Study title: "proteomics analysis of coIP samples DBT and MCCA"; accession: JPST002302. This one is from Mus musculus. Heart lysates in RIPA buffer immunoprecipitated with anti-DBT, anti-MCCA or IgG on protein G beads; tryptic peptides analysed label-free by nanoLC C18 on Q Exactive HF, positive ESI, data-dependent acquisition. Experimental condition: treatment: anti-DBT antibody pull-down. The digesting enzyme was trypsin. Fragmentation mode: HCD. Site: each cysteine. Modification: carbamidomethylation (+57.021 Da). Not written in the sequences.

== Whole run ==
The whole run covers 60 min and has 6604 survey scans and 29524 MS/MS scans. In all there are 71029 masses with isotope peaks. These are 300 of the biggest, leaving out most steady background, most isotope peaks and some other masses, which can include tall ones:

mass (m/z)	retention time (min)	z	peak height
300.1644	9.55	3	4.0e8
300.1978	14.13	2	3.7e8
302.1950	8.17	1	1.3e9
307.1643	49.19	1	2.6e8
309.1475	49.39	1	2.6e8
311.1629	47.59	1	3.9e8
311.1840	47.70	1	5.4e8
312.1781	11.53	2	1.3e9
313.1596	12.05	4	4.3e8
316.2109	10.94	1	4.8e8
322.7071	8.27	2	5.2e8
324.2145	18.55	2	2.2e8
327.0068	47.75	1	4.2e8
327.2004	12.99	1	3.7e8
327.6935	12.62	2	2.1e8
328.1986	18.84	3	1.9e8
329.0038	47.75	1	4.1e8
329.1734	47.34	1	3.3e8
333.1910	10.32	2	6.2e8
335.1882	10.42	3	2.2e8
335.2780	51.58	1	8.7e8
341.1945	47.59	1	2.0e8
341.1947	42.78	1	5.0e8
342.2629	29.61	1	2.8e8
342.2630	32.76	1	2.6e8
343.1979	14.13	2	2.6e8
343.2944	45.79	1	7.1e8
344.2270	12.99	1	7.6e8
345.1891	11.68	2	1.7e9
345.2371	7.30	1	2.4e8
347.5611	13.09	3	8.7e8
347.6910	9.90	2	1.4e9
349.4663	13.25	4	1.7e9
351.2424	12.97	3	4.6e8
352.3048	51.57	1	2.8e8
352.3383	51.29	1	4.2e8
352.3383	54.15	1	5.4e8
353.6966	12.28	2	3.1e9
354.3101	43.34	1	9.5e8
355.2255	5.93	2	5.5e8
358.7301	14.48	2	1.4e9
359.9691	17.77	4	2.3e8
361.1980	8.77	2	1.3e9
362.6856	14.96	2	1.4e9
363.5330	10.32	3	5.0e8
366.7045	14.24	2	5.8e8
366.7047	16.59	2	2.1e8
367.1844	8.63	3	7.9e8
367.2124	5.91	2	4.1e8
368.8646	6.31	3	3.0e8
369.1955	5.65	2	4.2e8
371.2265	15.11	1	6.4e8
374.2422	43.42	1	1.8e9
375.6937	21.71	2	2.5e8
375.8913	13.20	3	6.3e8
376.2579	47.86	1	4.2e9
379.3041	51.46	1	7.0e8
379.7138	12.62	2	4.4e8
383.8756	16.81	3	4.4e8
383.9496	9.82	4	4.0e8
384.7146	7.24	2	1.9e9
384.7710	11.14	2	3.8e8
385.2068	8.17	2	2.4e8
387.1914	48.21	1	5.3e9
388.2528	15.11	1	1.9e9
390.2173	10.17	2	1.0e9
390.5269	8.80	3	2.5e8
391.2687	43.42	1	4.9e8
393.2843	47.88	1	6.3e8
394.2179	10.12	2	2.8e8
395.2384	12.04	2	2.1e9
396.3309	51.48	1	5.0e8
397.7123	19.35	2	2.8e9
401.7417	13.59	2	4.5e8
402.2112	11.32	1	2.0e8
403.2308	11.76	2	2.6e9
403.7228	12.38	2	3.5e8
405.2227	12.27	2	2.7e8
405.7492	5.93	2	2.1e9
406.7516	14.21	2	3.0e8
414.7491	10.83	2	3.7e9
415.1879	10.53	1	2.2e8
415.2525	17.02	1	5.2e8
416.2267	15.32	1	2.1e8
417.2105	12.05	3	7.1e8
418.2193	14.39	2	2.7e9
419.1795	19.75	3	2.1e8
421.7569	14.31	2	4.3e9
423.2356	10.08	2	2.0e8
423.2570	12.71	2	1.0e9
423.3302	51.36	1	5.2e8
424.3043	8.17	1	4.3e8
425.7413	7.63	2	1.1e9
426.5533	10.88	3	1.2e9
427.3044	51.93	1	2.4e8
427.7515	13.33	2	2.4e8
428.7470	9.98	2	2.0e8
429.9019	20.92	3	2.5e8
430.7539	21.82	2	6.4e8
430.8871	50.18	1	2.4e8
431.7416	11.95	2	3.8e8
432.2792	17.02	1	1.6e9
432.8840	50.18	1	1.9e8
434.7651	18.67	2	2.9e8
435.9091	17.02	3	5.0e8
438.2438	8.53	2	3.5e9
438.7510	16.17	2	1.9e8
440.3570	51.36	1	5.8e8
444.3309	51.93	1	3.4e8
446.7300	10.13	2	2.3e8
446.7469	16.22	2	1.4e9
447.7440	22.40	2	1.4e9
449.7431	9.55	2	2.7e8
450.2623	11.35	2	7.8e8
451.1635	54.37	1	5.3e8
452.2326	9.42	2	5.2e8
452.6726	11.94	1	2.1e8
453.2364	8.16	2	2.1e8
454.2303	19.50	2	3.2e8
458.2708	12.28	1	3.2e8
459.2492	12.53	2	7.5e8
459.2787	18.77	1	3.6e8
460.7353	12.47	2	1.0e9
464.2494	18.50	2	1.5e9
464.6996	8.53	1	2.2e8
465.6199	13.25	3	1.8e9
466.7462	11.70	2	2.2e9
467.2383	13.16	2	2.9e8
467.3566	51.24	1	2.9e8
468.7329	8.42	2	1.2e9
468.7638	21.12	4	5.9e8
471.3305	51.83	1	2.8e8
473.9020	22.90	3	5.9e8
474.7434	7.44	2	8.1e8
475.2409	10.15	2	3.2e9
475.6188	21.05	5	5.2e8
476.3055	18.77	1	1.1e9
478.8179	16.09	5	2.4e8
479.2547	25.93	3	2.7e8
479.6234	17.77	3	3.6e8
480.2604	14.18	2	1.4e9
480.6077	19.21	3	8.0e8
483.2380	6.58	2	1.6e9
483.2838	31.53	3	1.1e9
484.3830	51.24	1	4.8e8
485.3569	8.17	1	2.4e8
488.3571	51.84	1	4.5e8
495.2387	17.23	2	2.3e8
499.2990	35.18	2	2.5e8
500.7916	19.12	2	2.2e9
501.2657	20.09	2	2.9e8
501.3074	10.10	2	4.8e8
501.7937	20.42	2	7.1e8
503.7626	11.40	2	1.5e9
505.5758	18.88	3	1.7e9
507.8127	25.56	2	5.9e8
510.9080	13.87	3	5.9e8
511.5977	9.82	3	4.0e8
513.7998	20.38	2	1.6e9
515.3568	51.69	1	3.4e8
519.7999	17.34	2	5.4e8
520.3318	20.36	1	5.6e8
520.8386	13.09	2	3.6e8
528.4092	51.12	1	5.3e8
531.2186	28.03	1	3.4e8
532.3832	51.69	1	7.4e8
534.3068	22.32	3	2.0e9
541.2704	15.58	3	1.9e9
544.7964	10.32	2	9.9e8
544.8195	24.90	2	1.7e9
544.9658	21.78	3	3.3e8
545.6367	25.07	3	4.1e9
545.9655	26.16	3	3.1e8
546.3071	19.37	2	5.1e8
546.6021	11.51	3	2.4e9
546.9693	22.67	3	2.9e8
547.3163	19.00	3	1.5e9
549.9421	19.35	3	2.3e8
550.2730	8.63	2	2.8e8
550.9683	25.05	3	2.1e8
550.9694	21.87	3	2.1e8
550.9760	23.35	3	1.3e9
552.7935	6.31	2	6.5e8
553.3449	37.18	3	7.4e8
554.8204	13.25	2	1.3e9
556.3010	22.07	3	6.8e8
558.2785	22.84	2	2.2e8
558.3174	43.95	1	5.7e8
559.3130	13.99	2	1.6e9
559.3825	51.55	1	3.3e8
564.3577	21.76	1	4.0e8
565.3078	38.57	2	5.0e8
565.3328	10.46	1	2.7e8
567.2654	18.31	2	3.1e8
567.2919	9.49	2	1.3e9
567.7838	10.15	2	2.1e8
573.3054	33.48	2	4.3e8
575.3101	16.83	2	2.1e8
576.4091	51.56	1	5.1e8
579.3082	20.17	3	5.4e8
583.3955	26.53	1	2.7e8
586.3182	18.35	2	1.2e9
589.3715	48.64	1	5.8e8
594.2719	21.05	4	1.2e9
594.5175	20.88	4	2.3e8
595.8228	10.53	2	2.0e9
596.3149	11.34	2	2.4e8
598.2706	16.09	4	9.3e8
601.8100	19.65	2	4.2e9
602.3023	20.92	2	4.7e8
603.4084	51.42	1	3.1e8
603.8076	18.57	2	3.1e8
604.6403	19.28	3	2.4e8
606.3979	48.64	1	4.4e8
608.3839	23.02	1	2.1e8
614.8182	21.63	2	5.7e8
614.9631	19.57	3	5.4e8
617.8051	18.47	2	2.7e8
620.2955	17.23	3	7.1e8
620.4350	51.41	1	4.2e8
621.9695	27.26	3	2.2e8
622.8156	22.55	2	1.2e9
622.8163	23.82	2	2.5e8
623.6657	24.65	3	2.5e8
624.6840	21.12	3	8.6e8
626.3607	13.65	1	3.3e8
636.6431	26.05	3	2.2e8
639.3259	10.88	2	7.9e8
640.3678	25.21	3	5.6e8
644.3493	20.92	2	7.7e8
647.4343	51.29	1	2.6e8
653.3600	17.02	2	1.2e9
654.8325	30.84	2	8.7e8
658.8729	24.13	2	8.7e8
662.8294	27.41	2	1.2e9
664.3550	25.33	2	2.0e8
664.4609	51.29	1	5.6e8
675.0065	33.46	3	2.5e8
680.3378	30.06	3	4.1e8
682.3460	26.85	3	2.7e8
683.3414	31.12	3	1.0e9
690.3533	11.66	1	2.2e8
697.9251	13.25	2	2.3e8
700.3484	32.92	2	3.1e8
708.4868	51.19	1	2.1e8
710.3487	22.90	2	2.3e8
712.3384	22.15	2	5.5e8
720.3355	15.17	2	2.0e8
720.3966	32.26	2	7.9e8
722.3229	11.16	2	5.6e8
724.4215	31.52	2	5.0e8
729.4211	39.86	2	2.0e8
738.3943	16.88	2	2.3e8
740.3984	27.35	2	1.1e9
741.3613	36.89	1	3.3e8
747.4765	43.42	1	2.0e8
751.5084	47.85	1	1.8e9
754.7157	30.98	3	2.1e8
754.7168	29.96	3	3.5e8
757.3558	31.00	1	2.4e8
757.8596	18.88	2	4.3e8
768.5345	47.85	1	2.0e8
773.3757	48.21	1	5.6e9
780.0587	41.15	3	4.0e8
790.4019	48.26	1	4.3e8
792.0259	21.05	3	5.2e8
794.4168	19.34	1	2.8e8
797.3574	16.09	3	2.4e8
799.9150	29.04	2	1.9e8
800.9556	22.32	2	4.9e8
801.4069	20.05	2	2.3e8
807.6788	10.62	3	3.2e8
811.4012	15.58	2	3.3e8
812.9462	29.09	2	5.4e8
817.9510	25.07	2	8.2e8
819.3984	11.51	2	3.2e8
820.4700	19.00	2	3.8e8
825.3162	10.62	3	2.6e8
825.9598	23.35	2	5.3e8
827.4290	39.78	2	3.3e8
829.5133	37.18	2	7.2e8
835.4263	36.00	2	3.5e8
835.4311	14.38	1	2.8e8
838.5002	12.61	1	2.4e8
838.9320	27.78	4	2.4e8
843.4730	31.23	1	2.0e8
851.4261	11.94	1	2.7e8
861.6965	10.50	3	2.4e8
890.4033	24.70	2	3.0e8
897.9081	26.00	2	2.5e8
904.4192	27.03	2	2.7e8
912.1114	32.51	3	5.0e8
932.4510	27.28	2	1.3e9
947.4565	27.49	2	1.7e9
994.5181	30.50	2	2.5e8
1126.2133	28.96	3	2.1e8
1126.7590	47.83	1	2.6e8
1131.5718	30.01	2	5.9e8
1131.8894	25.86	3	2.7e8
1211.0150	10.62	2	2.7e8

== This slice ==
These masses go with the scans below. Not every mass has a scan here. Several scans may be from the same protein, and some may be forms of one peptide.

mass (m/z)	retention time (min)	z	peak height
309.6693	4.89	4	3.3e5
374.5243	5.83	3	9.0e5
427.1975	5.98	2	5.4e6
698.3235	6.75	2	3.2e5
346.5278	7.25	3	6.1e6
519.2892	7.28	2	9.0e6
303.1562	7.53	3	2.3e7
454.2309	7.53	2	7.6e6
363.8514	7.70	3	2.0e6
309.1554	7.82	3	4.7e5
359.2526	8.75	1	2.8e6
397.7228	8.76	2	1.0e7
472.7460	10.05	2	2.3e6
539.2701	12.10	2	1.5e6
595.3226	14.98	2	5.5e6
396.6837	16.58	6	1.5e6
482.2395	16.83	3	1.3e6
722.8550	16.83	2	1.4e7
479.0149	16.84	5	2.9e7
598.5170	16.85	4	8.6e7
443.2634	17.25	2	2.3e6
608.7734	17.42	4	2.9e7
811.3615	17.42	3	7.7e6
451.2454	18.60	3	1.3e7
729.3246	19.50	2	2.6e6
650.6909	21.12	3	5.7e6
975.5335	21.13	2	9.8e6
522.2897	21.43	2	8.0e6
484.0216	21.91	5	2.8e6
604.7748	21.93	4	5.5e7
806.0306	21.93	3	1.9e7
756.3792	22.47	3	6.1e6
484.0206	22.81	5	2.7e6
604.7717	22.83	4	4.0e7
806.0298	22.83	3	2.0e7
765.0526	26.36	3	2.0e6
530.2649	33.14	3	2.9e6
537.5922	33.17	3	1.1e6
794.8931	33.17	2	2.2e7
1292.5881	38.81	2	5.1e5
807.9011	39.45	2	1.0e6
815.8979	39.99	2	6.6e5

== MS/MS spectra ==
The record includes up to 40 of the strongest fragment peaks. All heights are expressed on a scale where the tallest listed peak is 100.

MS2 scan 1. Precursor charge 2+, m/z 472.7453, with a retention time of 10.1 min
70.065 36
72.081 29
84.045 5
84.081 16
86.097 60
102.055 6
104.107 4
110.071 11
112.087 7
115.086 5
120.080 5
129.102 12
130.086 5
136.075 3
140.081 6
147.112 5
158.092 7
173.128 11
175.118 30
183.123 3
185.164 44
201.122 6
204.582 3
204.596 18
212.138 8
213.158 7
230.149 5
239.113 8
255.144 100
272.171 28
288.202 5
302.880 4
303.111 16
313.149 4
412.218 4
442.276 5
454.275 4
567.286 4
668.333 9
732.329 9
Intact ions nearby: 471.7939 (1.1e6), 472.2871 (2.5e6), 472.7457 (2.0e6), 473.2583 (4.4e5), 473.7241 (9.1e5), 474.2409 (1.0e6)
Best candidate: LVGATTVHM(+15.99) (strong)
From: D-glutamate cyclase, mitochondrial (Dglucy, Q8BH86)
Peak labels: immonium V = 72.081, immonium L/I = 86.097, y1-CH4SO+ = 102.055, immonium H = 110.071, a2+ = 185.164, b2+ = 213.158, y2-CH4SO+ = 239.113, y2+ = 303.111, y7-CH4SO+ = 668.333, y7+ = 732.329

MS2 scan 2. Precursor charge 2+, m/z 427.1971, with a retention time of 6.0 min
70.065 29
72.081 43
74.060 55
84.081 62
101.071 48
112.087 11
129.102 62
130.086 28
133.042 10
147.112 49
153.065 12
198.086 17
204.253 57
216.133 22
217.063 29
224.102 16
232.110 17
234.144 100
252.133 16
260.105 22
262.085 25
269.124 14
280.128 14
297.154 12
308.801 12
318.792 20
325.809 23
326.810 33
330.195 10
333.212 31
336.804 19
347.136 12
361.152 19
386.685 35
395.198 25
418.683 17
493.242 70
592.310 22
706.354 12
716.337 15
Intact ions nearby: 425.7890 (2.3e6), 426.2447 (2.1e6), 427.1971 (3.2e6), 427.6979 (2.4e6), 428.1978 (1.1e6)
Best candidate: M(+15.99)NVCVSK (very strong)
From: Heterogeneous nuclear ribonucleoprotein L (Hnrnpl, Q8R081)
Peak labels: immonium V = 72.081, immonium K-NH3 = 84.081, y1-H2O+ = 129.102, y1-NH3+ = 130.086, immonium C(cam) = 133.042, y1+ = 147.112, b2-CH4SO+ = 198.086, y2-H2O+ = 216.133, y2+ = 234.144, b2+ = 262.085, b3-CH4SO+ = 297.154, y3+ = 333.212, int(CVS) = 347.136, b3+ = 361.152, p-CH4SO++ = 395.198, p-NH3++ = 418.683, y4+ = 493.242, y5+ = 592.310, y6+ = 706.354

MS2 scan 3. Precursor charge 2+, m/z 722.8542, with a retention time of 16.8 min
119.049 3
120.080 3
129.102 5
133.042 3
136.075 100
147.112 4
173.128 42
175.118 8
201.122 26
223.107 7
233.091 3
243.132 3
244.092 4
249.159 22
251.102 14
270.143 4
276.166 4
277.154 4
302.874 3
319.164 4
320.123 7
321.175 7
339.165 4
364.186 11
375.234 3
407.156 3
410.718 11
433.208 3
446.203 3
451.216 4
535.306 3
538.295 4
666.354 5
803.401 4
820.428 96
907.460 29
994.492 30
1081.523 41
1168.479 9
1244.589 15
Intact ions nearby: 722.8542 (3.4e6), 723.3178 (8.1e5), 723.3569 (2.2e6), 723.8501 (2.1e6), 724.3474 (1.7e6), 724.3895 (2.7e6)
Best candidate: SLYSSSPGGAYVTR (very strong)
From: Vimentin (Vim, P20152)
Peak labels: immonium Y = 136.075, a2+ = 173.128, y1+ = 175.118, b2+ = 201.122, int(YS-CO) = 223.107, int(YS-H2O) = 233.091, int(LY-CO) = 249.159, int(YS) = 251.102, y2+ = 276.166, int(LY) = 277.154, b3+ = 364.186, y3+ = 375.234, y8++ = 410.718, b4-H2O+ = 433.208, int(PGGAY) = 446.203, b4+ = 451.216, y4+ = 538.295, y6+ = 666.354, y8-NH3+ = 803.401, y8+ = 820.428, y9+ = 907.460, y10+ = 994.492, y11+ = 1081.523, y12+ = 1244.589

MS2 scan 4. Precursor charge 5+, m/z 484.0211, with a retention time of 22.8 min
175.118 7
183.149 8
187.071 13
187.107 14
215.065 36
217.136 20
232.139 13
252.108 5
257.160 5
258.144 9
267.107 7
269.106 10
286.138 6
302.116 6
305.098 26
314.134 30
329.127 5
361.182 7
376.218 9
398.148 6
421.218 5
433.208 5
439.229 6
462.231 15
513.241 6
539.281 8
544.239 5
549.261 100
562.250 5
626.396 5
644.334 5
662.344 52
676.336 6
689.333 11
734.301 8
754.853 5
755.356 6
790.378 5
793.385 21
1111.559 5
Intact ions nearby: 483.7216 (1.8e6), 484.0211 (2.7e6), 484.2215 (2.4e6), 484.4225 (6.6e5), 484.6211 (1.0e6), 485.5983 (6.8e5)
Best candidate: (+42.01)-GDVFTCSVMHEALHNHYTQK (strong)
Peak labels: a2+ = 187.071, b2+ = 215.065, y2-H2O+ = 257.160, y2-NH3+ = 258.144, a3+ = 286.138, b3+ = 314.134, y3+ = 376.218, int(MHE) = 398.148, y4+ = 539.281, b5-H2O+ = 544.239, b5+ = 562.250, y5+ = 676.336, y11++ = 689.333, y12++ = 754.853, y12++ iso1 = 755.356, y6+ = 790.378, y9+ = 1111.559

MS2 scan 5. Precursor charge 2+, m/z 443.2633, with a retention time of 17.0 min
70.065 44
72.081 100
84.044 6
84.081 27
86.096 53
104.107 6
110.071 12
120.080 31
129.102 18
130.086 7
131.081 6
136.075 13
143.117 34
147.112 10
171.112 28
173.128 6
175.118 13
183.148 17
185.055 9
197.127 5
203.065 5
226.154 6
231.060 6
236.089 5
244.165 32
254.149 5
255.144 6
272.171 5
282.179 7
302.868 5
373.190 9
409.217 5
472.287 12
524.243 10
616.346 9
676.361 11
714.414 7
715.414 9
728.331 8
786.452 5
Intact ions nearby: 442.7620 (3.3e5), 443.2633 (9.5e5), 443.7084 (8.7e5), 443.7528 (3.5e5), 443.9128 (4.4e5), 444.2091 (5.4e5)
Best candidate: VAVLCVPK (very strong)
From: FAST kinase domain-containing protein 2, mitochondrial (Fastkd2, Q922E6)
Peak labels: immonium P = 70.065, immonium V = 72.081, immonium K-NH3 = 84.081, immonium L/I = 86.096, y1-H2O+ = 129.102, y1-NH3+ = 130.086, a2+ = 143.117, y1+ = 147.112, b2+ = 171.112, int(VP) = 197.127, y2-H2O+ = 226.154, y2+ = 244.165, int(VLC) = 373.190, y5+ = 616.346, y6+ = 715.414, y7+ = 786.452

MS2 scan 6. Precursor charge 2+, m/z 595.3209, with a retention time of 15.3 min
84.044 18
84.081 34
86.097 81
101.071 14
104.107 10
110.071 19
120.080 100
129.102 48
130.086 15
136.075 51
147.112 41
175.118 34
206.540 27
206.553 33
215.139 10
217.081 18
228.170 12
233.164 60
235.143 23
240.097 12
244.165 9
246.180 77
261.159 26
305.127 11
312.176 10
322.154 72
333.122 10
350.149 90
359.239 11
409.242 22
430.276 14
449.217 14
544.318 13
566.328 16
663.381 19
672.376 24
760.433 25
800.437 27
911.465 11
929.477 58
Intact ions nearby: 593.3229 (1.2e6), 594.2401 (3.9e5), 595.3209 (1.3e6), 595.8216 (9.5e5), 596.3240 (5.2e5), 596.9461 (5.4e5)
Best candidate: FLEQQNAALR (very strong)
From: Peripherin (Prph, P15331)
Peak labels: immonium E-H2O = 84.044, immonium L/I = 86.097, immonium Q = 101.071, immonium F = 120.080, y1+ = 175.118, a2+ = 233.164, b2+ = 261.159, y3+ = 359.239, y4+ = 430.276, y5+ = 544.318, y6+ = 672.376, y7+ = 800.437, y8-H2O+ = 911.465, y8+ = 929.477

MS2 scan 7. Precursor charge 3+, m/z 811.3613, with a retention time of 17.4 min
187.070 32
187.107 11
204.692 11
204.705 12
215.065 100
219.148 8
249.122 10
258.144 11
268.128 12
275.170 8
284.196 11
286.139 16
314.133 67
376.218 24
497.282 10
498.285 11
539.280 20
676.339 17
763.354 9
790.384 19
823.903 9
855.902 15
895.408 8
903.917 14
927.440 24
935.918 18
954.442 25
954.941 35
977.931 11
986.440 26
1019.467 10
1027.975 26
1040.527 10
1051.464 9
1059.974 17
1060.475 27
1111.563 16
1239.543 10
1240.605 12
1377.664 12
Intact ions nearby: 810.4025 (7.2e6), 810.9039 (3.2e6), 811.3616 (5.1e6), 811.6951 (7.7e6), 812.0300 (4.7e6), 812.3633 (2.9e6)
Against scan 4, this peptide measures about 15.99 Da heavier. Shared peaks include that scan's b2+, b3+, y3+, y4+, y5+, y6+ and y9+.
Best candidate: (+42.01)-GDVFTCSVM(+15.99)HEALHNHYTQK (strong)
Peak labels: a2+ = 187.070, int(SV) = 187.107, b2+ = 215.065, int(FT) = 249.122, y2-NH3+ = 258.144, y2+ = 275.170, a3+ = 286.139, b3+ = 314.133, y3+ = 376.218, y4+ = 539.280, y5+ = 676.339, y6+ = 790.384, y14-CH4SO++ = 823.903, y14++ = 855.902, y15-CH4SO++ = 903.917, y7+ = 927.440, y15++ = 935.918, y16-CH4SO++ = 954.442, y16-CH4SO++ iso1 = 954.941, y16-NH3++ = 977.931, y16++ = 986.440, y17-CH4SO++ = 1027.975, y8+ = 1040.527, y17-NH3++ = 1051.464, y17++ = 1059.974, y17++ iso1 = 1060.475, y9+ = 1111.563, y10+ = 1240.605, y11+ = 1377.664

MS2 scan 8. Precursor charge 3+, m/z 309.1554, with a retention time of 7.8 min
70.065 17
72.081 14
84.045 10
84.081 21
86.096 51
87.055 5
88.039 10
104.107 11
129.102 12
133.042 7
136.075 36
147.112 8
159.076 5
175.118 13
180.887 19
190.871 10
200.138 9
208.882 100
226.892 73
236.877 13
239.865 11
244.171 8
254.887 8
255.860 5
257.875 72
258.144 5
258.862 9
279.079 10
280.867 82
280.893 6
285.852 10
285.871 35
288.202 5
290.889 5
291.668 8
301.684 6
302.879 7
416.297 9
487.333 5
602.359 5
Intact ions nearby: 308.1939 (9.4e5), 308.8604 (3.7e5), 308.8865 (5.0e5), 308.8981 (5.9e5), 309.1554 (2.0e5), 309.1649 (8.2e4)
Best candidate: CYDALRK (strong)
From: 2-oxoisovalerate dehydrogenase subunit beta, mitochondrial (Bckdhb, Q6P3A8)
Peak labels: immonium K-NH3 = 84.081, immonium L/I = 86.096, immonium D = 88.039, y1-H2O+ = 129.102, a1+ = 133.042, immonium Y = 136.075, y1+ = 147.112, y3-NH3++ = 200.138, y4++ = 244.171, y5++ = 301.684, y3+ = 416.297, y4+ = 487.333, y5+ = 602.359

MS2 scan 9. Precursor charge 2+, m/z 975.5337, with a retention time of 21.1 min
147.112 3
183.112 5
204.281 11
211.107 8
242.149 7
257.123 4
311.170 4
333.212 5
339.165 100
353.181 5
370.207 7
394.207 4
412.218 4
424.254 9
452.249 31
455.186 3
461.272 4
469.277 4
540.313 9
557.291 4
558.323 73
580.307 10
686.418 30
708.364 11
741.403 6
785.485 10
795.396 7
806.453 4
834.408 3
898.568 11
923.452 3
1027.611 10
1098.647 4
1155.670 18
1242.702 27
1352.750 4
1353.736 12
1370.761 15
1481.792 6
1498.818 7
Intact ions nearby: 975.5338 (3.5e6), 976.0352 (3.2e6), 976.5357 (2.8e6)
Best candidate: (-17.03)-QVQLQQSGAELVKPGASVK (very strong)
From: Immunoglobulin heavy variable 1-80 (Ighv1-80, A0A075B5Y3)
Peak labels: y1+ = 147.112, a2+ = 183.112, b2+ = 211.107, int(QL) = 242.149, int(QQ) = 257.123, a3+ = 311.170, y3+ = 333.212, b3+ = 339.165, int(QLQ) = 370.207, int(PGASV) = 412.218, a4+ = 424.254, b4+ = 452.249, y5+ = 461.272, int(VQLQ) = 469.277, y6-H2O+ = 540.313, y6+ = 558.323, b5+ = 580.307, y7+ = 686.418, b6+ = 708.364, y15-NH3++ = 741.403, y8+ = 785.485, b7+ = 795.396, y16++ = 806.453, b8-H2O+ = 834.408, y9+ = 898.568, b9+ = 923.452, y10+ = 1027.611, y11+ = 1098.647, y12+ = 1155.670, y13+ = 1242.702, y14-H2O+ = 1352.750, y14-NH3+ = 1353.736, y14+ = 1370.761, y15-NH3+ = 1481.792, y15+ = 1498.818

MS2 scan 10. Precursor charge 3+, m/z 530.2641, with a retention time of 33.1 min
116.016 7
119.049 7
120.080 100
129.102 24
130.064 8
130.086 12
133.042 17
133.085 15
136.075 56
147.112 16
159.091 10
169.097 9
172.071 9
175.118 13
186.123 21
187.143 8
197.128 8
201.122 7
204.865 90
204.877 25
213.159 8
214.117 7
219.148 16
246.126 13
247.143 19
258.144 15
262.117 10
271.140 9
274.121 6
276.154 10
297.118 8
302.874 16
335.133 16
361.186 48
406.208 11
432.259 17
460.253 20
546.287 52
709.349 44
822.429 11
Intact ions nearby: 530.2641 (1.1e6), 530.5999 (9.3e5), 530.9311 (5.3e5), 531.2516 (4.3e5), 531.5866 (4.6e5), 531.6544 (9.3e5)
Best candidate: VFNVFCLYGNVEK (very strong)
From: Heterogeneous nuclear ribonucleoprotein L (Hnrnpl, Q8R081)
Peak labels: immonium F = 120.080, y1-H2O+ = 129.102, y1-NH3+ = 130.086, immonium C(cam) = 133.042, immonium Y = 136.075, y1+ = 147.112, int(GN) = 172.071, int(NV-CO) = 186.123, int(NV) = 214.117, a2+ = 219.148, int(CL-CO) = 246.126, b2+ = 247.143, y2-H2O+ = 258.144, int(FN) = 262.117, int(GNV) = 271.140, int(CL) = 274.121, y2+ = 276.154, int(YGN) = 335.133, b3+ = 361.186, a4+ = 432.259, b4+ = 460.253, y5+ = 546.287, y6+ = 709.349, y7+ = 822.429

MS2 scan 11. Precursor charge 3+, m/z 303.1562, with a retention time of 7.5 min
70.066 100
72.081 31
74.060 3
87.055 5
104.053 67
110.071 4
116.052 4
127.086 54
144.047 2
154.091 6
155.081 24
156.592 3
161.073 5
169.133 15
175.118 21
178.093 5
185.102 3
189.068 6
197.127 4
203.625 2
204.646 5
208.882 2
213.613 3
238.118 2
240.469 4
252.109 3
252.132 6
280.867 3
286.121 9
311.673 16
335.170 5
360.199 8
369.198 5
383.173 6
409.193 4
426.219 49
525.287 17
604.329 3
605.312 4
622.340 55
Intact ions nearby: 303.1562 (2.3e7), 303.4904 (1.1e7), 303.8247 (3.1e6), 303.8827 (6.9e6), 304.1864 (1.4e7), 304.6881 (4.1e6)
Best candidate: MGPPVGGHR (very strong)
From: Heterogeneous nuclear ribonucleoprotein L (Hnrnpl, Q8R081)
Peak labels: immonium P = 70.066, immonium V = 72.081, immonium M = 104.053, immonium H = 110.071, int(GP-CO) = 127.086, int(GP) = 155.081, y2++ = 156.592, a2+ = 161.073, int(PV-CO) = 169.133, y1+ = 175.118, y3++ = 185.102, b2+ = 189.068, int(PV) = 197.127, y4++ = 213.613, y7+++ = 240.469, int(GGH) = 252.109, int(GPP) = 252.132, b3+ = 286.121, y6++ = 311.673, y7++ = 360.199, y3+ = 369.198, b4+ = 383.173, y4-NH3+ = 409.193, y4+ = 426.219, y5+ = 525.287, y6-NH3+ = 605.312, y6+ = 622.340

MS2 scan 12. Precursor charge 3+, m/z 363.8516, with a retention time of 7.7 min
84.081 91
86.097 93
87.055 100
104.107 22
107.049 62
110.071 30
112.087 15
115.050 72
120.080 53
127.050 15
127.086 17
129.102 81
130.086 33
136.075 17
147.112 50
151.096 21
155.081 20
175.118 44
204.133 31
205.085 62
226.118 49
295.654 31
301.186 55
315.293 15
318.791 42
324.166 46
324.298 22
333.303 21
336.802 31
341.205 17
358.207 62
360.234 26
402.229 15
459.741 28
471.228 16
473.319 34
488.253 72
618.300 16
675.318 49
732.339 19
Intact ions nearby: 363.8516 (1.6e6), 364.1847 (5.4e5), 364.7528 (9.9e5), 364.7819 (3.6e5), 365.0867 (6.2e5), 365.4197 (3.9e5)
Best candidate: GGGDR(+28.03)GGFGPGK (strong)
From: RNA-binding protein FUS (Fus, P56959)
Peak labels: immonium K-NH3 = 84.081, a2+ = 87.055, b2+ = 115.050, immonium F = 120.080, y1-H2O+ = 129.102, y1-NH3+ = 130.086, y1+ = 147.112, y3++ = 151.096, y2+ = 204.133, y3+ = 301.186, y4+ = 358.207, y8++ = 402.229, y9++ = 459.741, b5+ = 471.228, y10++ = 488.253, b8+ = 732.339

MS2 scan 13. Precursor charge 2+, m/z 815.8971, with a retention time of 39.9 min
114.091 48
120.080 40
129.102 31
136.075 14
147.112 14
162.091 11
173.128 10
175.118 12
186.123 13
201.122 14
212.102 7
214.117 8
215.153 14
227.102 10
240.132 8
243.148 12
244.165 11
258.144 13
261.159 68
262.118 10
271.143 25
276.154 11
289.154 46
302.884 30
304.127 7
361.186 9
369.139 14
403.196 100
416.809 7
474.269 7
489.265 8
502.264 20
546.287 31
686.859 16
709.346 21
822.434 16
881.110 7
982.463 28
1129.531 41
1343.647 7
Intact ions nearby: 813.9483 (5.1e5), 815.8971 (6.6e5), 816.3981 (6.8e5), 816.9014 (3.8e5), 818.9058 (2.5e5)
Compared with scan 10, the neutral mass is about 42.01 Da heavier. The peaks in common include that scan's y1+, y2+, y5+, y6+ and y7+. Moved by the same mass: scan 10's b2+ to 289.154, b3+ to 403.196, b4+ to 502.264.
Best candidate: (+42.01)-VFNVFCLYGNVEK (strong)
From: Heterogeneous nuclear ribonucleoprotein L (Hnrnpl, Q8R081)
Peak labels: a1+ = 114.091, immonium F = 120.080, y1-H2O+ = 129.102, immonium Y = 136.075, y1+ = 147.112, int(NV-CO) = 186.123, int(NV) = 214.117, y2-H2O+ = 258.144, a2+ = 261.159, int(FN) = 262.118, b2-H2O+ = 271.143, y2+ = 276.154, b2+ = 289.154, int(FNV) = 361.186, b3+ = 403.196, a4+ = 474.269, y4+ = 489.265, b4+ = 502.264, y5+ = 546.287, y6+ = 709.346, y7+ = 822.434, y8+ = 982.463, y9+ = 1129.531

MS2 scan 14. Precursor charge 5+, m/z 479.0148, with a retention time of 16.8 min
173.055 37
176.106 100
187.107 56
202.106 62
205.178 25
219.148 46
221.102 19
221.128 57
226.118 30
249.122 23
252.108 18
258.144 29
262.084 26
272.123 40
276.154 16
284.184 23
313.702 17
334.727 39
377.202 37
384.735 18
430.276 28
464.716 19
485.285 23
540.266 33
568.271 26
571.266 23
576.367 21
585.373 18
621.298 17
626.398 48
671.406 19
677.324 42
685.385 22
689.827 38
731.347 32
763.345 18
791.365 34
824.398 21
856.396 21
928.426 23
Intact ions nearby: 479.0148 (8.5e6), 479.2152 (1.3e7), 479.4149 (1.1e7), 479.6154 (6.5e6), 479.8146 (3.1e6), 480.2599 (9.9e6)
Best candidate: GDVFTCSVM(+15.99)HEALHNHYTQ(+0.98)K (very strong)
Peak labels: b2+ = 173.055, y2-H2O+ = 258.144, b3+ = 272.123, y2+ = 276.154, y3+ = 377.202, y7++ = 464.716, y4+ = 540.266, y14+++ = 571.266, y10++ = 621.298, y5+ = 677.324, y11++ = 689.827, y12-CH4SO++ = 731.347, y12++ = 763.345, y6+ = 791.365, y14-CH4SO++ = 824.398, y14++ = 856.396, y7+ = 928.426

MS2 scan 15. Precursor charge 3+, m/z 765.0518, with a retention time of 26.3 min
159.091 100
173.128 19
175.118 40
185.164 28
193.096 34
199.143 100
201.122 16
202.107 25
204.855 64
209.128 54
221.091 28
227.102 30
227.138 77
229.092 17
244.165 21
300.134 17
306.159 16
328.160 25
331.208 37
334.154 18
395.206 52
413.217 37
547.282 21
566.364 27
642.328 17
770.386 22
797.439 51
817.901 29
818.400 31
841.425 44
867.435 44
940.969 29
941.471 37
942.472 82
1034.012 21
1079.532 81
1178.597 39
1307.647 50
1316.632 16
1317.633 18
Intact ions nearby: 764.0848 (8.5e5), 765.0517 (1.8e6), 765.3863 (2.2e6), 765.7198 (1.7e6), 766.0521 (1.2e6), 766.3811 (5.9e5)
Best candidate: (+26.02)-ISWFVNNVEVHTAQTQTHR (moderate)
From: Immunoglobulin heavy constant gamma 2B (Ighg2b, P01867) (or a close relative), if the peptide is right
Peak labels: immonium W = 159.091, y1+ = 175.118, a2+ = 199.143, b2-H2O+ = 209.128, b2+ = 227.138, int(NN) = 229.092, int(WF-CO) = 306.159, int(VNN) = 328.160, int(WF) = 334.154, b3-H2O+ = 395.206, b3+ = 413.217, y5+ = 642.328, y6+ = 770.386, y14++ = 817.901, y14++ iso1 = 818.400, y7+ = 841.425, y15++ = 867.435, b16++ = 940.969, b16++ iso1 = 941.471, y8+ = 942.472, y17++ = 1034.012, y9+ = 1079.532, y10+ = 1178.597, y11+ = 1307.647

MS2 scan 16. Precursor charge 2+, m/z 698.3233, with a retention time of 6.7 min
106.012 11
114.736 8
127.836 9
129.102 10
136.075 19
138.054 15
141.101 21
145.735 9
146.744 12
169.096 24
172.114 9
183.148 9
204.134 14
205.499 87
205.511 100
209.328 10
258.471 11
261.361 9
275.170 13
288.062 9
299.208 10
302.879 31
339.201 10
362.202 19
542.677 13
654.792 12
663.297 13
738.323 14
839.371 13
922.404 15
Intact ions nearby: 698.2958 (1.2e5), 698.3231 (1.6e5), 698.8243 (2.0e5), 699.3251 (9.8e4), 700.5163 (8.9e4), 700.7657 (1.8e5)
Best candidate: APLQM(+15.99)TSSSDSAGK (strong)
From: Coiled-coil domain-containing protein 9B (Ccdc9b, A3KGF9)
Peak labels: y1-H2O+ = 129.102, a2+ = 141.101, b2+ = 169.096, y2+ = 204.134, y3+ = 275.170, int(PLQ) = 339.201, y4+ = 362.202, y8+ = 738.323, y9+ = 839.371, y10-CH4SO+ = 922.404

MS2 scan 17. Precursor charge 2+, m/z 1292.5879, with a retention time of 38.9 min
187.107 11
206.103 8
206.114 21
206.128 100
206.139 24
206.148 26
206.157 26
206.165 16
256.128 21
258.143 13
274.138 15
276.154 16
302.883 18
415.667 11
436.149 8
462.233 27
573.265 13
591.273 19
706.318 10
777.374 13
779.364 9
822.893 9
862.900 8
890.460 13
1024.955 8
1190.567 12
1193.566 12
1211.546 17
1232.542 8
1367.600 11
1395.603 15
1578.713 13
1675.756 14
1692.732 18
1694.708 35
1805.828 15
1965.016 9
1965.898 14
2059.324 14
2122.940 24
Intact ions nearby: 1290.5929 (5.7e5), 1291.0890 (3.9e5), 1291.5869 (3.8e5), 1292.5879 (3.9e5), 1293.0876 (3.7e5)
Best candidate: SVSLTCMINGFYPSDISVEWEK with a sodium ion in place of a proton (+21.982 Da); the site is not settled (strong)
Peak labels: b2+ = 187.107, b3-H2O+ = 256.128, y2-H2O+ = 258.143, b3+ = 274.138, y2+ = 276.154, y3+ = 462.233, y4-H2O+ = 573.265, y4+ = 591.273, y6+ = 777.374, y7+ = 890.460, y10+ = 1211.546, y13+ = 1578.713, y14+ = 1692.732, b15+ = 1694.708, y15+ = 1805.828, b19+ = 2122.940

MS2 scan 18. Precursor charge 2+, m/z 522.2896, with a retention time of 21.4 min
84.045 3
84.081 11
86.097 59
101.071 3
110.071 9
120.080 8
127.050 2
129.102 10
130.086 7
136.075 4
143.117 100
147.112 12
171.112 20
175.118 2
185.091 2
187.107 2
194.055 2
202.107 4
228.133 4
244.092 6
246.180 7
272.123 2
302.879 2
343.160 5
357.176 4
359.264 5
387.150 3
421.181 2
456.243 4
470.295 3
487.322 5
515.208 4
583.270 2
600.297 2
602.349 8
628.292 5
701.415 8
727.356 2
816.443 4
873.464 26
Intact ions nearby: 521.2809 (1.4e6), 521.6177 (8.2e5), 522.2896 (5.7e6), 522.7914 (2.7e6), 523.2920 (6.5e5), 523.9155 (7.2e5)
Best candidate: GLGDVDQLVK (very strong)
From: Lipoprotein lipase (Lpl, P11152)
Peak labels: immonium Q-NH3 = 84.045, immonium K-NH3 = 84.081, immonium L/I = 86.097, immonium Q = 101.071, y1-H2O+ = 129.102, y1-NH3+ = 130.086, a2+ = 143.117, y1+ = 147.112, b2+ = 171.112, b3+ = 228.133, int(DQ) = 244.092, y2+ = 246.180, int(GDV) = 272.123, b4+ = 343.160, int(DQL) = 357.176, y3+ = 359.264, int(GDVD) = 387.150, int(VDQL) = 456.243, y4-NH3+ = 470.295, y4+ = 487.322, y5+ = 602.349, y6+ = 701.415, y7+ = 816.443, y8+ = 873.464

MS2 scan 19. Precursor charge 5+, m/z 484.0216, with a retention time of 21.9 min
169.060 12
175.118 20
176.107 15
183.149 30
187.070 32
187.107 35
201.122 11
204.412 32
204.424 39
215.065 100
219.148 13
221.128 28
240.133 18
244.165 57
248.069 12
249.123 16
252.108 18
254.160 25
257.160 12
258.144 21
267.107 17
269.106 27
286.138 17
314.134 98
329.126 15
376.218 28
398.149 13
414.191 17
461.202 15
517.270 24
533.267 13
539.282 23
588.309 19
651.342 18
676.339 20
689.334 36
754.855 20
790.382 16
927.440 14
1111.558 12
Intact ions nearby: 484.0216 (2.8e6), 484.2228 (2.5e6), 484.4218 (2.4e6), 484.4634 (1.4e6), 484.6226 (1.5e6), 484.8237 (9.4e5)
The same precursor as scan 4. The peaks in common include scan 4's b3+, y3+, y4+, y5+, y6+, y9+, y11++ and y12++.
Best candidate: (+42.01)-GDVFTCSVMHEALHNHYTQK (strong)
Peak labels: a2+ = 187.070, int(SV) = 187.107, b2+ = 215.065, int(FT-CO) = 221.128, int(CS) = 248.069, int(FT) = 249.123, int(HN) = 252.108, y2-H2O+ = 257.160, y2-NH3+ = 258.144, int(HE) = 267.107, int(MH) = 269.106, a3+ = 286.138, b3+ = 314.134, y3+ = 376.218, int(MHE) = 398.149, b4+ = 461.202, y4+ = 539.282, y5+ = 676.339, y11++ = 689.334, y12++ = 754.855, y6+ = 790.382, y7+ = 927.440, y9+ = 1111.558

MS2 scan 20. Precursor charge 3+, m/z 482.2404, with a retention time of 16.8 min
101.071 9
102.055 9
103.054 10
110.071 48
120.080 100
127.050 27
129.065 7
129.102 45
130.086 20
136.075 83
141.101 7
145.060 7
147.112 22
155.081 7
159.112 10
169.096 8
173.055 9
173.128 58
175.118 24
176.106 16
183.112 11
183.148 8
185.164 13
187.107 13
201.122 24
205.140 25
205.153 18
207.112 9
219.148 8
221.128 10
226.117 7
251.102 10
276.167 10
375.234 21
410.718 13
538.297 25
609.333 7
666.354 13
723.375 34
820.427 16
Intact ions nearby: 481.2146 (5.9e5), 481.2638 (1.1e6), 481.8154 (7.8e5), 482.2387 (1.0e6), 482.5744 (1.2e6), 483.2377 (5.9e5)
Same neutral mass as scan 3, in a different charge state and at about the same time. Shared peaks include that scan's b2+, y1+, y2+, y3+, y4+, y6+, y8+ and y8++.
Best candidate: SLYSSSPGGAYVTR (very strong)
From: Vimentin (Vim, P20152)
Peak labels: int(GA-CO) = 101.071, int(GA) = 129.065, immonium Y = 136.075, int(PG) = 155.081, a2+ = 173.128, y1+ = 175.118, b2-H2O+ = 183.112, b2+ = 201.122, int(YS) = 251.102, y2+ = 276.167, y3+ = 375.234, y8++ = 410.718, y4+ = 538.297, y5+ = 609.333, y6+ = 666.354, y7+ = 723.375, y8+ = 820.427

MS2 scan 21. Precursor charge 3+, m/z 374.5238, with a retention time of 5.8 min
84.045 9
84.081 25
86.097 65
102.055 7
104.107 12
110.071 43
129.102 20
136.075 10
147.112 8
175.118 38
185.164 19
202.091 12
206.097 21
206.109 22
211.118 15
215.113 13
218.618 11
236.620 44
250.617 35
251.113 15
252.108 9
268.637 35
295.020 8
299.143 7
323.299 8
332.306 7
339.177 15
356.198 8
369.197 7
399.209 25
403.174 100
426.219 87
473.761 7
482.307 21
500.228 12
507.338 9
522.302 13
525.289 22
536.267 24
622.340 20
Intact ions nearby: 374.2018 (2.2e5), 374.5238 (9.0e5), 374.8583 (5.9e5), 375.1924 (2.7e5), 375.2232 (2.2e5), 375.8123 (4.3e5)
Compared with scan 11, this peptide measures about 214.10 Da heavier. Shared peaks include scan 11's y1+, y3+, y4+, y5+ and y6+. Moved by the same mass: that scan's b2+ to 403.174 (b3+ here), b3+ to 500.228 (b4+ here).
Best candidate: (+42.01)-RM(+15.99)GPPVGGHR (strong)
From: Heterogeneous nuclear ribonucleoprotein L (Hnrnpl, Q8R081)
Peak labels: immonium H = 110.071, y1+ = 175.118, b3++ = 202.091, b4++ = 250.617, int(GGH) = 252.108, b5++ = 299.143, b3-CH4SO+ = 339.177, y3+ = 369.197, b3+ = 403.174, y4+ = 426.219, b4+ = 500.228, y5+ = 525.289, y6+ = 622.340

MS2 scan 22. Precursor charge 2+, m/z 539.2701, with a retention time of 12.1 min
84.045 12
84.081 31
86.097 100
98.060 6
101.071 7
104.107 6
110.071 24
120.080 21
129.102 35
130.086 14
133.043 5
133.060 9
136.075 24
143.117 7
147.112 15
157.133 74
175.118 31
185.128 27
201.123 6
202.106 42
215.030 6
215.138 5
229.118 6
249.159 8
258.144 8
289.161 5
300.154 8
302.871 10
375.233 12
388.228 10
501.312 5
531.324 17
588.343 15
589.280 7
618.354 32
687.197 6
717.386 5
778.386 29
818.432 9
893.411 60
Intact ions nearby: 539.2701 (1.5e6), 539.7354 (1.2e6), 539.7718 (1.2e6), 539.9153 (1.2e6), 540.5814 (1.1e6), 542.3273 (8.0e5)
Best candidate: ALDCSGVTVR (very strong)
From: Nicotinate phosphoribosyltransferase (Naprt, Q8CC86)
Peak labels: immonium L/I = 86.097, immonium C(cam) = 133.043, a2+ = 157.133, y1+ = 175.118, b2+ = 185.128, int(VT) = 201.123, int(LD) = 229.118, int(GVT) = 258.144, b3+ = 300.154, y3+ = 375.233, y5+ = 531.324, y6+ = 618.354, y7+ = 778.386, y8+ = 893.411

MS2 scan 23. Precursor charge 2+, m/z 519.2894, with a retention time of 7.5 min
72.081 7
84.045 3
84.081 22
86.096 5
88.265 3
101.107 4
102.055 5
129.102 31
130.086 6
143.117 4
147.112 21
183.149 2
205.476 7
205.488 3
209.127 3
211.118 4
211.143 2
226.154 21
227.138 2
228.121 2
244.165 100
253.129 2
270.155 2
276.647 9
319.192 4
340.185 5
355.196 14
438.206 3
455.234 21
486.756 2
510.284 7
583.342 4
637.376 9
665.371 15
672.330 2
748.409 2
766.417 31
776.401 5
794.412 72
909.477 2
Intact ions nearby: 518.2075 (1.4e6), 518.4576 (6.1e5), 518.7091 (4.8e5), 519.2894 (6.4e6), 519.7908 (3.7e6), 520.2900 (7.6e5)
Best candidate: (+42.01)-ARGQPLEPK (strong)
Peak labels: immonium E-H2O = 84.045, immonium K-NH3 = 84.081, immonium L/I = 86.096, immonium K = 101.107, immonium E = 102.055, y1-H2O+ = 129.102, y1-NH3+ = 130.086, y1+ = 147.112, int(PL-CO) = 183.149, int(PL) = 211.143, y2-H2O+ = 226.154, y2-NH3+ = 227.138, b4++ = 228.121, y2+ = 244.165, b2-NH3+ = 253.129, b2+ = 270.155, b5++ = 276.647, int(PLE) = 340.185, y3-H2O+ = 355.196, b4-NH3+ = 438.206, b4+ = 455.234, p-H2O++ = 510.284, y5+ = 583.342, a6+ = 637.376, b6+ = 665.371, a7+ = 766.417, b7-H2O+ = 776.401, b7+ = 794.412

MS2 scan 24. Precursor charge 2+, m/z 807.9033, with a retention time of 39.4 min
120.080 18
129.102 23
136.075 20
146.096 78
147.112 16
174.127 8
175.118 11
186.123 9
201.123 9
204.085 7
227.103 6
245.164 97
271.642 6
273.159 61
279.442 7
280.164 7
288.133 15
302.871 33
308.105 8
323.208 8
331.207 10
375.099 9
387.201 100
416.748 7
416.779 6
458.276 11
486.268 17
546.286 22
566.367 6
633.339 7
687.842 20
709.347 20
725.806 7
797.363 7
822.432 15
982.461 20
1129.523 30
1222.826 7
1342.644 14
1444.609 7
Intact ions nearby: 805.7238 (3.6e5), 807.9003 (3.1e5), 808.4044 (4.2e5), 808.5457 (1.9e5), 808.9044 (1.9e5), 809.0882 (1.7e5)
Compared with scan 10, this peptide measures about 26.02 Da heavier. Shared peaks include that scan's y1+, y5+, y6+ and y7+. Moved by the same mass: scan 10's b2+ to 273.159, b3+ to 387.201, b4+ to 486.268.
Best candidate: (+26.02)-VFNVFCLYGNVEK (strong)
From: Heterogeneous nuclear ribonucleoprotein L (Hnrnpl, Q8R081)
Peak labels: immonium F = 120.080, y1-H2O+ = 129.102, immonium Y = 136.075, y1+ = 147.112, a2+ = 245.164, b2+ = 273.159, int(FC) = 308.105, b3+ = 387.201, a4+ = 458.276, b4+ = 486.268, y5+ = 546.286, b5+ = 633.339, y6+ = 709.347, y7+ = 822.432, y8+ = 982.461, y9+ = 1129.523, y11+ = 1342.644

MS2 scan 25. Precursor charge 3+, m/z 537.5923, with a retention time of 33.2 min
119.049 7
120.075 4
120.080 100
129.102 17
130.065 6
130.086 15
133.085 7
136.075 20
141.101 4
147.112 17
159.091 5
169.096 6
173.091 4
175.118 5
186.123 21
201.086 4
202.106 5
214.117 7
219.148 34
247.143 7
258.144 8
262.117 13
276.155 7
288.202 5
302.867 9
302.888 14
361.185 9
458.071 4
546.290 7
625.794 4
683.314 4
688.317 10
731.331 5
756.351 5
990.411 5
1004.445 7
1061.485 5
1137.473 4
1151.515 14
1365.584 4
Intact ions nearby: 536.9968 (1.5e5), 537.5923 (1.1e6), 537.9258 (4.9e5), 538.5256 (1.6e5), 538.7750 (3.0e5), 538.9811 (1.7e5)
Best candidate: not identified

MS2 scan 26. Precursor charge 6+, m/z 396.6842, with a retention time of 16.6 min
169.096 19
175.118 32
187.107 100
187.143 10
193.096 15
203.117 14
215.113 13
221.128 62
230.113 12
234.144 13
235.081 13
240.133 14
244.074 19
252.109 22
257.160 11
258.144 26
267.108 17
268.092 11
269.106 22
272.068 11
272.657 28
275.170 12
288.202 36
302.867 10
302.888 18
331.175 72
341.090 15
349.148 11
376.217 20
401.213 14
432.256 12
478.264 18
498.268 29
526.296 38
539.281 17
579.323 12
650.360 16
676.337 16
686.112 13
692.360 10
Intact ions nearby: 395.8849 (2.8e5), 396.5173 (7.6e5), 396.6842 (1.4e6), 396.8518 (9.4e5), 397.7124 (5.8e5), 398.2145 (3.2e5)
Best candidate: GDVFTCSVMHEALHNHYTQK with an M+1 precursor (weak)
Peak labels: y2-H2O+ = 257.160, y2-NH3+ = 258.144, y2+ = 275.170, y3+ = 376.217, y4+ = 539.281, y5+ = 676.337

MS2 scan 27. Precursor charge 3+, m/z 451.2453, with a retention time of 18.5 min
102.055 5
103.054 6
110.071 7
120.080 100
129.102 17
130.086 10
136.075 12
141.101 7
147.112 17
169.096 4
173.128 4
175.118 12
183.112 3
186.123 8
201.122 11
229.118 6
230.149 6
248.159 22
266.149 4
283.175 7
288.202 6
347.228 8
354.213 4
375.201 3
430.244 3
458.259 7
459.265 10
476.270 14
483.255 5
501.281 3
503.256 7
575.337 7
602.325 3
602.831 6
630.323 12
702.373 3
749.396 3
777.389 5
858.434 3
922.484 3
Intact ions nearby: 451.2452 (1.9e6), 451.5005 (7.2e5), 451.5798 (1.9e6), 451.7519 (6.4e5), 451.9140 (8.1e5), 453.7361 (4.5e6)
Best candidate: KAATMVQQRYR (weak)
From: Abnormal spindle-like microcephaly-associated protein homolog (Aspm, Q8CJ27), if the peptide is right
Peak labels: immonium Y = 136.075, y1+ = 175.118, b2-NH3+ = 183.112, b4-H2O+ = 354.213, y3-H2O+ = 476.270, b5+ = 503.256, b6+ = 602.325, b8+ = 858.434

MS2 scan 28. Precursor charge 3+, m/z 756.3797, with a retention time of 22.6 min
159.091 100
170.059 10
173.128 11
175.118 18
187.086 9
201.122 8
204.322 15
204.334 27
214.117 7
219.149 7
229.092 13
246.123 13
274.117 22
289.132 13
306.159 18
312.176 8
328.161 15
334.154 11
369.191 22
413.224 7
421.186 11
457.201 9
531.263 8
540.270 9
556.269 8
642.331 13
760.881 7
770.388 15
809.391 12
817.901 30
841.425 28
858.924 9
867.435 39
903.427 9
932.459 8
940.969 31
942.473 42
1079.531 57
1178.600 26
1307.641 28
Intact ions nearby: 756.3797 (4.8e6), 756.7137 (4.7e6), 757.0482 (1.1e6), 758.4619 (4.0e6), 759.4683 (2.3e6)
Best candidate: ISWFVNNVEVHTAQTQTHR (very strong)
From: Immunoglobulin heavy constant gamma 2B (Ighg2b, P01867) (or a close relative)
Peak labels: immonium W = 159.091, a2+ = 173.128, y1+ = 175.118, b2+ = 201.122, int(VN) = 214.117, int(NN) = 229.092, int(SW-CO) = 246.123, int(SW) = 274.117, int(WF-CO) = 306.159, y2+ = 312.176, int(VNN) = 328.161, int(WF) = 334.154, b3-H2O+ = 369.191, y3+ = 413.224, int(SWF) = 421.186, int(NNVE) = 457.201, y9-H2O++ = 531.263, y9++ = 540.270, y5+ = 642.331, y13++ = 760.881, y6+ = 770.388, y14-NH3++ = 809.391, y14++ = 817.901, y7+ = 841.425, y15-NH3++ = 858.924, y15++ = 867.435, y16-NH3++ = 932.459, y16++ = 940.969, y8+ = 942.473, y9+ = 1079.531, y10+ = 1178.600, y11+ = 1307.641

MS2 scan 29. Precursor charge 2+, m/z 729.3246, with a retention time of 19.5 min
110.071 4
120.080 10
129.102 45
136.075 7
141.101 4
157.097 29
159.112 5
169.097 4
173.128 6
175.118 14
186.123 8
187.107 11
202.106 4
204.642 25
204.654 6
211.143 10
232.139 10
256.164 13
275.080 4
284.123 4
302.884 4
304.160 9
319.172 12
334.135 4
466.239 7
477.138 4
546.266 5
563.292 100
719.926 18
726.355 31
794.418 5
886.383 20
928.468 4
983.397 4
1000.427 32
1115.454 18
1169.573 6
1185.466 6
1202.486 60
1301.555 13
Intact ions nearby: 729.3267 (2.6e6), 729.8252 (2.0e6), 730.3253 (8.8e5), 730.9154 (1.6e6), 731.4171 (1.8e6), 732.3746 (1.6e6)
Best candidate: GVVSDNCYPFSGR (very strong)
From: Tubulointerstitial nephritis antigen-like (Tinagl1, Q99JR5)
Peak labels: immonium F = 120.080, a2+ = 129.102, immonium Y = 136.075, b2+ = 157.097, int(VS-CO) = 159.112, int(VS-H2O) = 169.097, y1+ = 175.118, int(VS) = 187.107, y2+ = 232.139, b3+ = 256.164, int(NC) = 275.080, y3+ = 319.172, y4+ = 466.239, int(SDNC) = 477.138, y5-NH3+ = 546.266, y5+ = 563.292, y6+ = 726.355, y7+ = 886.383, y8-NH3+ = 983.397, y8+ = 1000.427, y9+ = 1115.454, y10-NH3+ = 1185.466, y10+ = 1202.486, y11+ = 1301.555

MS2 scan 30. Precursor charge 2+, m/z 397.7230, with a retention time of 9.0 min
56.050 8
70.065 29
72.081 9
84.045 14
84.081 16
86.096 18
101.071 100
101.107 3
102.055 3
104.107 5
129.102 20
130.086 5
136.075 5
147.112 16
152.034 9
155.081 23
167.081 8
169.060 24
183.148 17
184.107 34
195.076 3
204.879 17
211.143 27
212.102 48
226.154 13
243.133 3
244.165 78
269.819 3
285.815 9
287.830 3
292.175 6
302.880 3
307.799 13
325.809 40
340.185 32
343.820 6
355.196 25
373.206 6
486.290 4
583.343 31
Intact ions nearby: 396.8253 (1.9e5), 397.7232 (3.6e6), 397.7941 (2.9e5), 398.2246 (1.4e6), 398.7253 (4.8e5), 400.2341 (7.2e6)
Compared with scan 23, the neutral mass is about 243.13 Da lighter. Recurring here: that scan's y1+, y2+ and y5+. Shifted by that mass: scan 23's b4+ to 212.102 (b2+ here).
Best candidate: (+26.02)-GQPLEPK (strong)
Peak labels: a1+ = 56.050, immonium P = 70.065, b1+ = 84.045, immonium K-NH3 = 84.081, immonium L/I = 86.096, immonium Q = 101.071, immonium K = 101.107, immonium E = 102.055, y1-H2O+ = 129.102, y1-NH3+ = 130.086, y1+ = 147.112, int(PL-CO) = 183.148, a2+ = 184.107, b2-NH3+ = 195.076, int(PL) = 211.143, b2+ = 212.102, y2-H2O+ = 226.154, int(LE) = 243.133, y2+ = 244.165, y5++ = 292.175, int(PLE) = 340.185, y3-H2O+ = 355.196, y3+ = 373.206, y4+ = 486.290, y5+ = 583.343

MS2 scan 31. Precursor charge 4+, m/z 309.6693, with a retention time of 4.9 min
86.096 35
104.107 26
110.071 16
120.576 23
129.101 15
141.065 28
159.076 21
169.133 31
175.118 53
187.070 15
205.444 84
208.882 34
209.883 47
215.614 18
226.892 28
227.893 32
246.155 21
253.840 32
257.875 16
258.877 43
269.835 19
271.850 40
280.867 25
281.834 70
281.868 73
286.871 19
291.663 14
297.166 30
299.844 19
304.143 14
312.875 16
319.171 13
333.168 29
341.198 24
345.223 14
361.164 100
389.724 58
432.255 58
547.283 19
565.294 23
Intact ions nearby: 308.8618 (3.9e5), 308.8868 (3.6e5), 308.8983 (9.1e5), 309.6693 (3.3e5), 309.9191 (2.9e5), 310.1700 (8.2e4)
Best candidate: RM(+15.99)GPPVGGHRR (very strong)
From: Heterogeneous nuclear ribonucleoprotein L (Hnrnpl, Q8R081)
Peak labels: immonium H = 110.071, y1+ = 175.118, y5++ = 291.663, b3-CH4SO+ = 297.166, b2+ = 304.143, a3+ = 333.168, y6++ = 341.198, b3+ = 361.164, y7++ = 389.724, y5-NH3+ = 565.294

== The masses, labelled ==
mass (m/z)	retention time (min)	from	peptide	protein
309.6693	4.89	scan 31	RM(+15.99)GPPVGGHRR	Hnrnpl
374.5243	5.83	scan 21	(+42.01)-RM(+15.99)GPPVGGHR	Hnrnpl
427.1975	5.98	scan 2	M(+15.99)NVCVSK	Hnrnpl
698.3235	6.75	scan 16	APLQM(+15.99)TSSSDSAGK	Ccdc9b
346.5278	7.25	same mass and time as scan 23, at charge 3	(+42.01)-ARGQPLEPK	-
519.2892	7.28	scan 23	(+42.01)-ARGQPLEPK	-
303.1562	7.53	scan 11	MGPPVGGHR	Hnrnpl
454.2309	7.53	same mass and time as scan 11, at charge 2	MGPPVGGHR	Hnrnpl
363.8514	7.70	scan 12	GGGDR(+28.03)GGFGPGK	Fus
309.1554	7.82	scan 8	CYDALRK	Bckdhb
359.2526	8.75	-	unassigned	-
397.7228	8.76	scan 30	(+26.02)-GQPLEPK	-
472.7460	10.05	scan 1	LVGATTVHM(+15.99)	Dglucy
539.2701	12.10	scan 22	ALDCSGVTVR	Naprt
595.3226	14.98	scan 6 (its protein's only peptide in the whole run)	FLEQQNAALR	Prph (rests on one peptide)
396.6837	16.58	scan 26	GDVFTCSVMHEALHNHYTQK with an M+1 precursor (uncertain)	-
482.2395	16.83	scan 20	SLYSSSPGGAYVTR	Vim
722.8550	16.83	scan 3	SLYSSSPGGAYVTR	Vim
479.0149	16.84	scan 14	GDVFTCSVM(+15.99)HEALHNHYTQ(+0.98)K	-
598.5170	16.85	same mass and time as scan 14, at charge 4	GDVFTCSVM(+15.99)HEALHNHYTQ(+0.98)K	-
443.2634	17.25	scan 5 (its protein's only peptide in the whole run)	VAVLCVPK	Fastkd2 (rests on one peptide)
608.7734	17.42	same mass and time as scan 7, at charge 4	(+42.01)-GDVFTCSVM(+15.99)HEALHNHYTQK	-
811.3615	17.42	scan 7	(+42.01)-GDVFTCSVM(+15.99)HEALHNHYTQK	-
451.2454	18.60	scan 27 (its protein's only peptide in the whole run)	KAATMVQQRYR (uncertain)	Aspm, if the peptide is right (rests on one peptide)
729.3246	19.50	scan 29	GVVSDNCYPFSGR	Tinagl1
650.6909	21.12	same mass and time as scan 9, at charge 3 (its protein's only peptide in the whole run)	(-17.03)-QVQLQQSGAELVKPGASVK	Ighv1-80 (rests on one peptide)
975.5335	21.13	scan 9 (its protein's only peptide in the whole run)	(-17.03)-QVQLQQSGAELVKPGASVK	Ighv1-80 (rests on one peptide)
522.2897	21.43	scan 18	GLGDVDQLVK	Lpl
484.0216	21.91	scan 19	(+42.01)-GDVFTCSVMHEALHNHYTQK	-
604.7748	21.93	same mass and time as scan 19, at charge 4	(+42.01)-GDVFTCSVMHEALHNHYTQK	-
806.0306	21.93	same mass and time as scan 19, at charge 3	(+42.01)-GDVFTCSVMHEALHNHYTQK	-
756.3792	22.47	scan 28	ISWFVNNVEVHTAQTQTHR	Ighg2b (or a close relative)
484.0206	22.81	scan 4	(+42.01)-GDVFTCSVMHEALHNHYTQK	-
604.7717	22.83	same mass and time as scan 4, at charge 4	(+42.01)-GDVFTCSVMHEALHNHYTQK	-
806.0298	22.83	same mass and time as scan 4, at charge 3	(+42.01)-GDVFTCSVMHEALHNHYTQK	-
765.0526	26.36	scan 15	(+26.02)-ISWFVNNVEVHTAQTQTHR (uncertain)	Ighg2b (or a close relative), if the peptide is right
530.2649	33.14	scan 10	VFNVFCLYGNVEK	Hnrnpl
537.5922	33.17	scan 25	unassigned	-
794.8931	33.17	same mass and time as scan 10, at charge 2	VFNVFCLYGNVEK	Hnrnpl
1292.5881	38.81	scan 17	SVSLTCMINGFYPSDISVEWEK and a sodium ion in place of a proton (+21.982 Da), position not fixed by the fragments	-
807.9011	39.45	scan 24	(+26.02)-VFNVFCLYGNVEK	Hnrnpl
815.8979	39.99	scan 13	(+42.01)-VFNVFCLYGNVEK	Hnrnpl

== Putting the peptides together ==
- Scans 2, 10, 11, 13, 21, 24 and 31: 5 peptides of Heterogeneous nuclear ribonucleoprotein L (Hnrnpl, Q8R081). These scans cover residues 341-351, 396-408 and 446-452 of its 586 residues.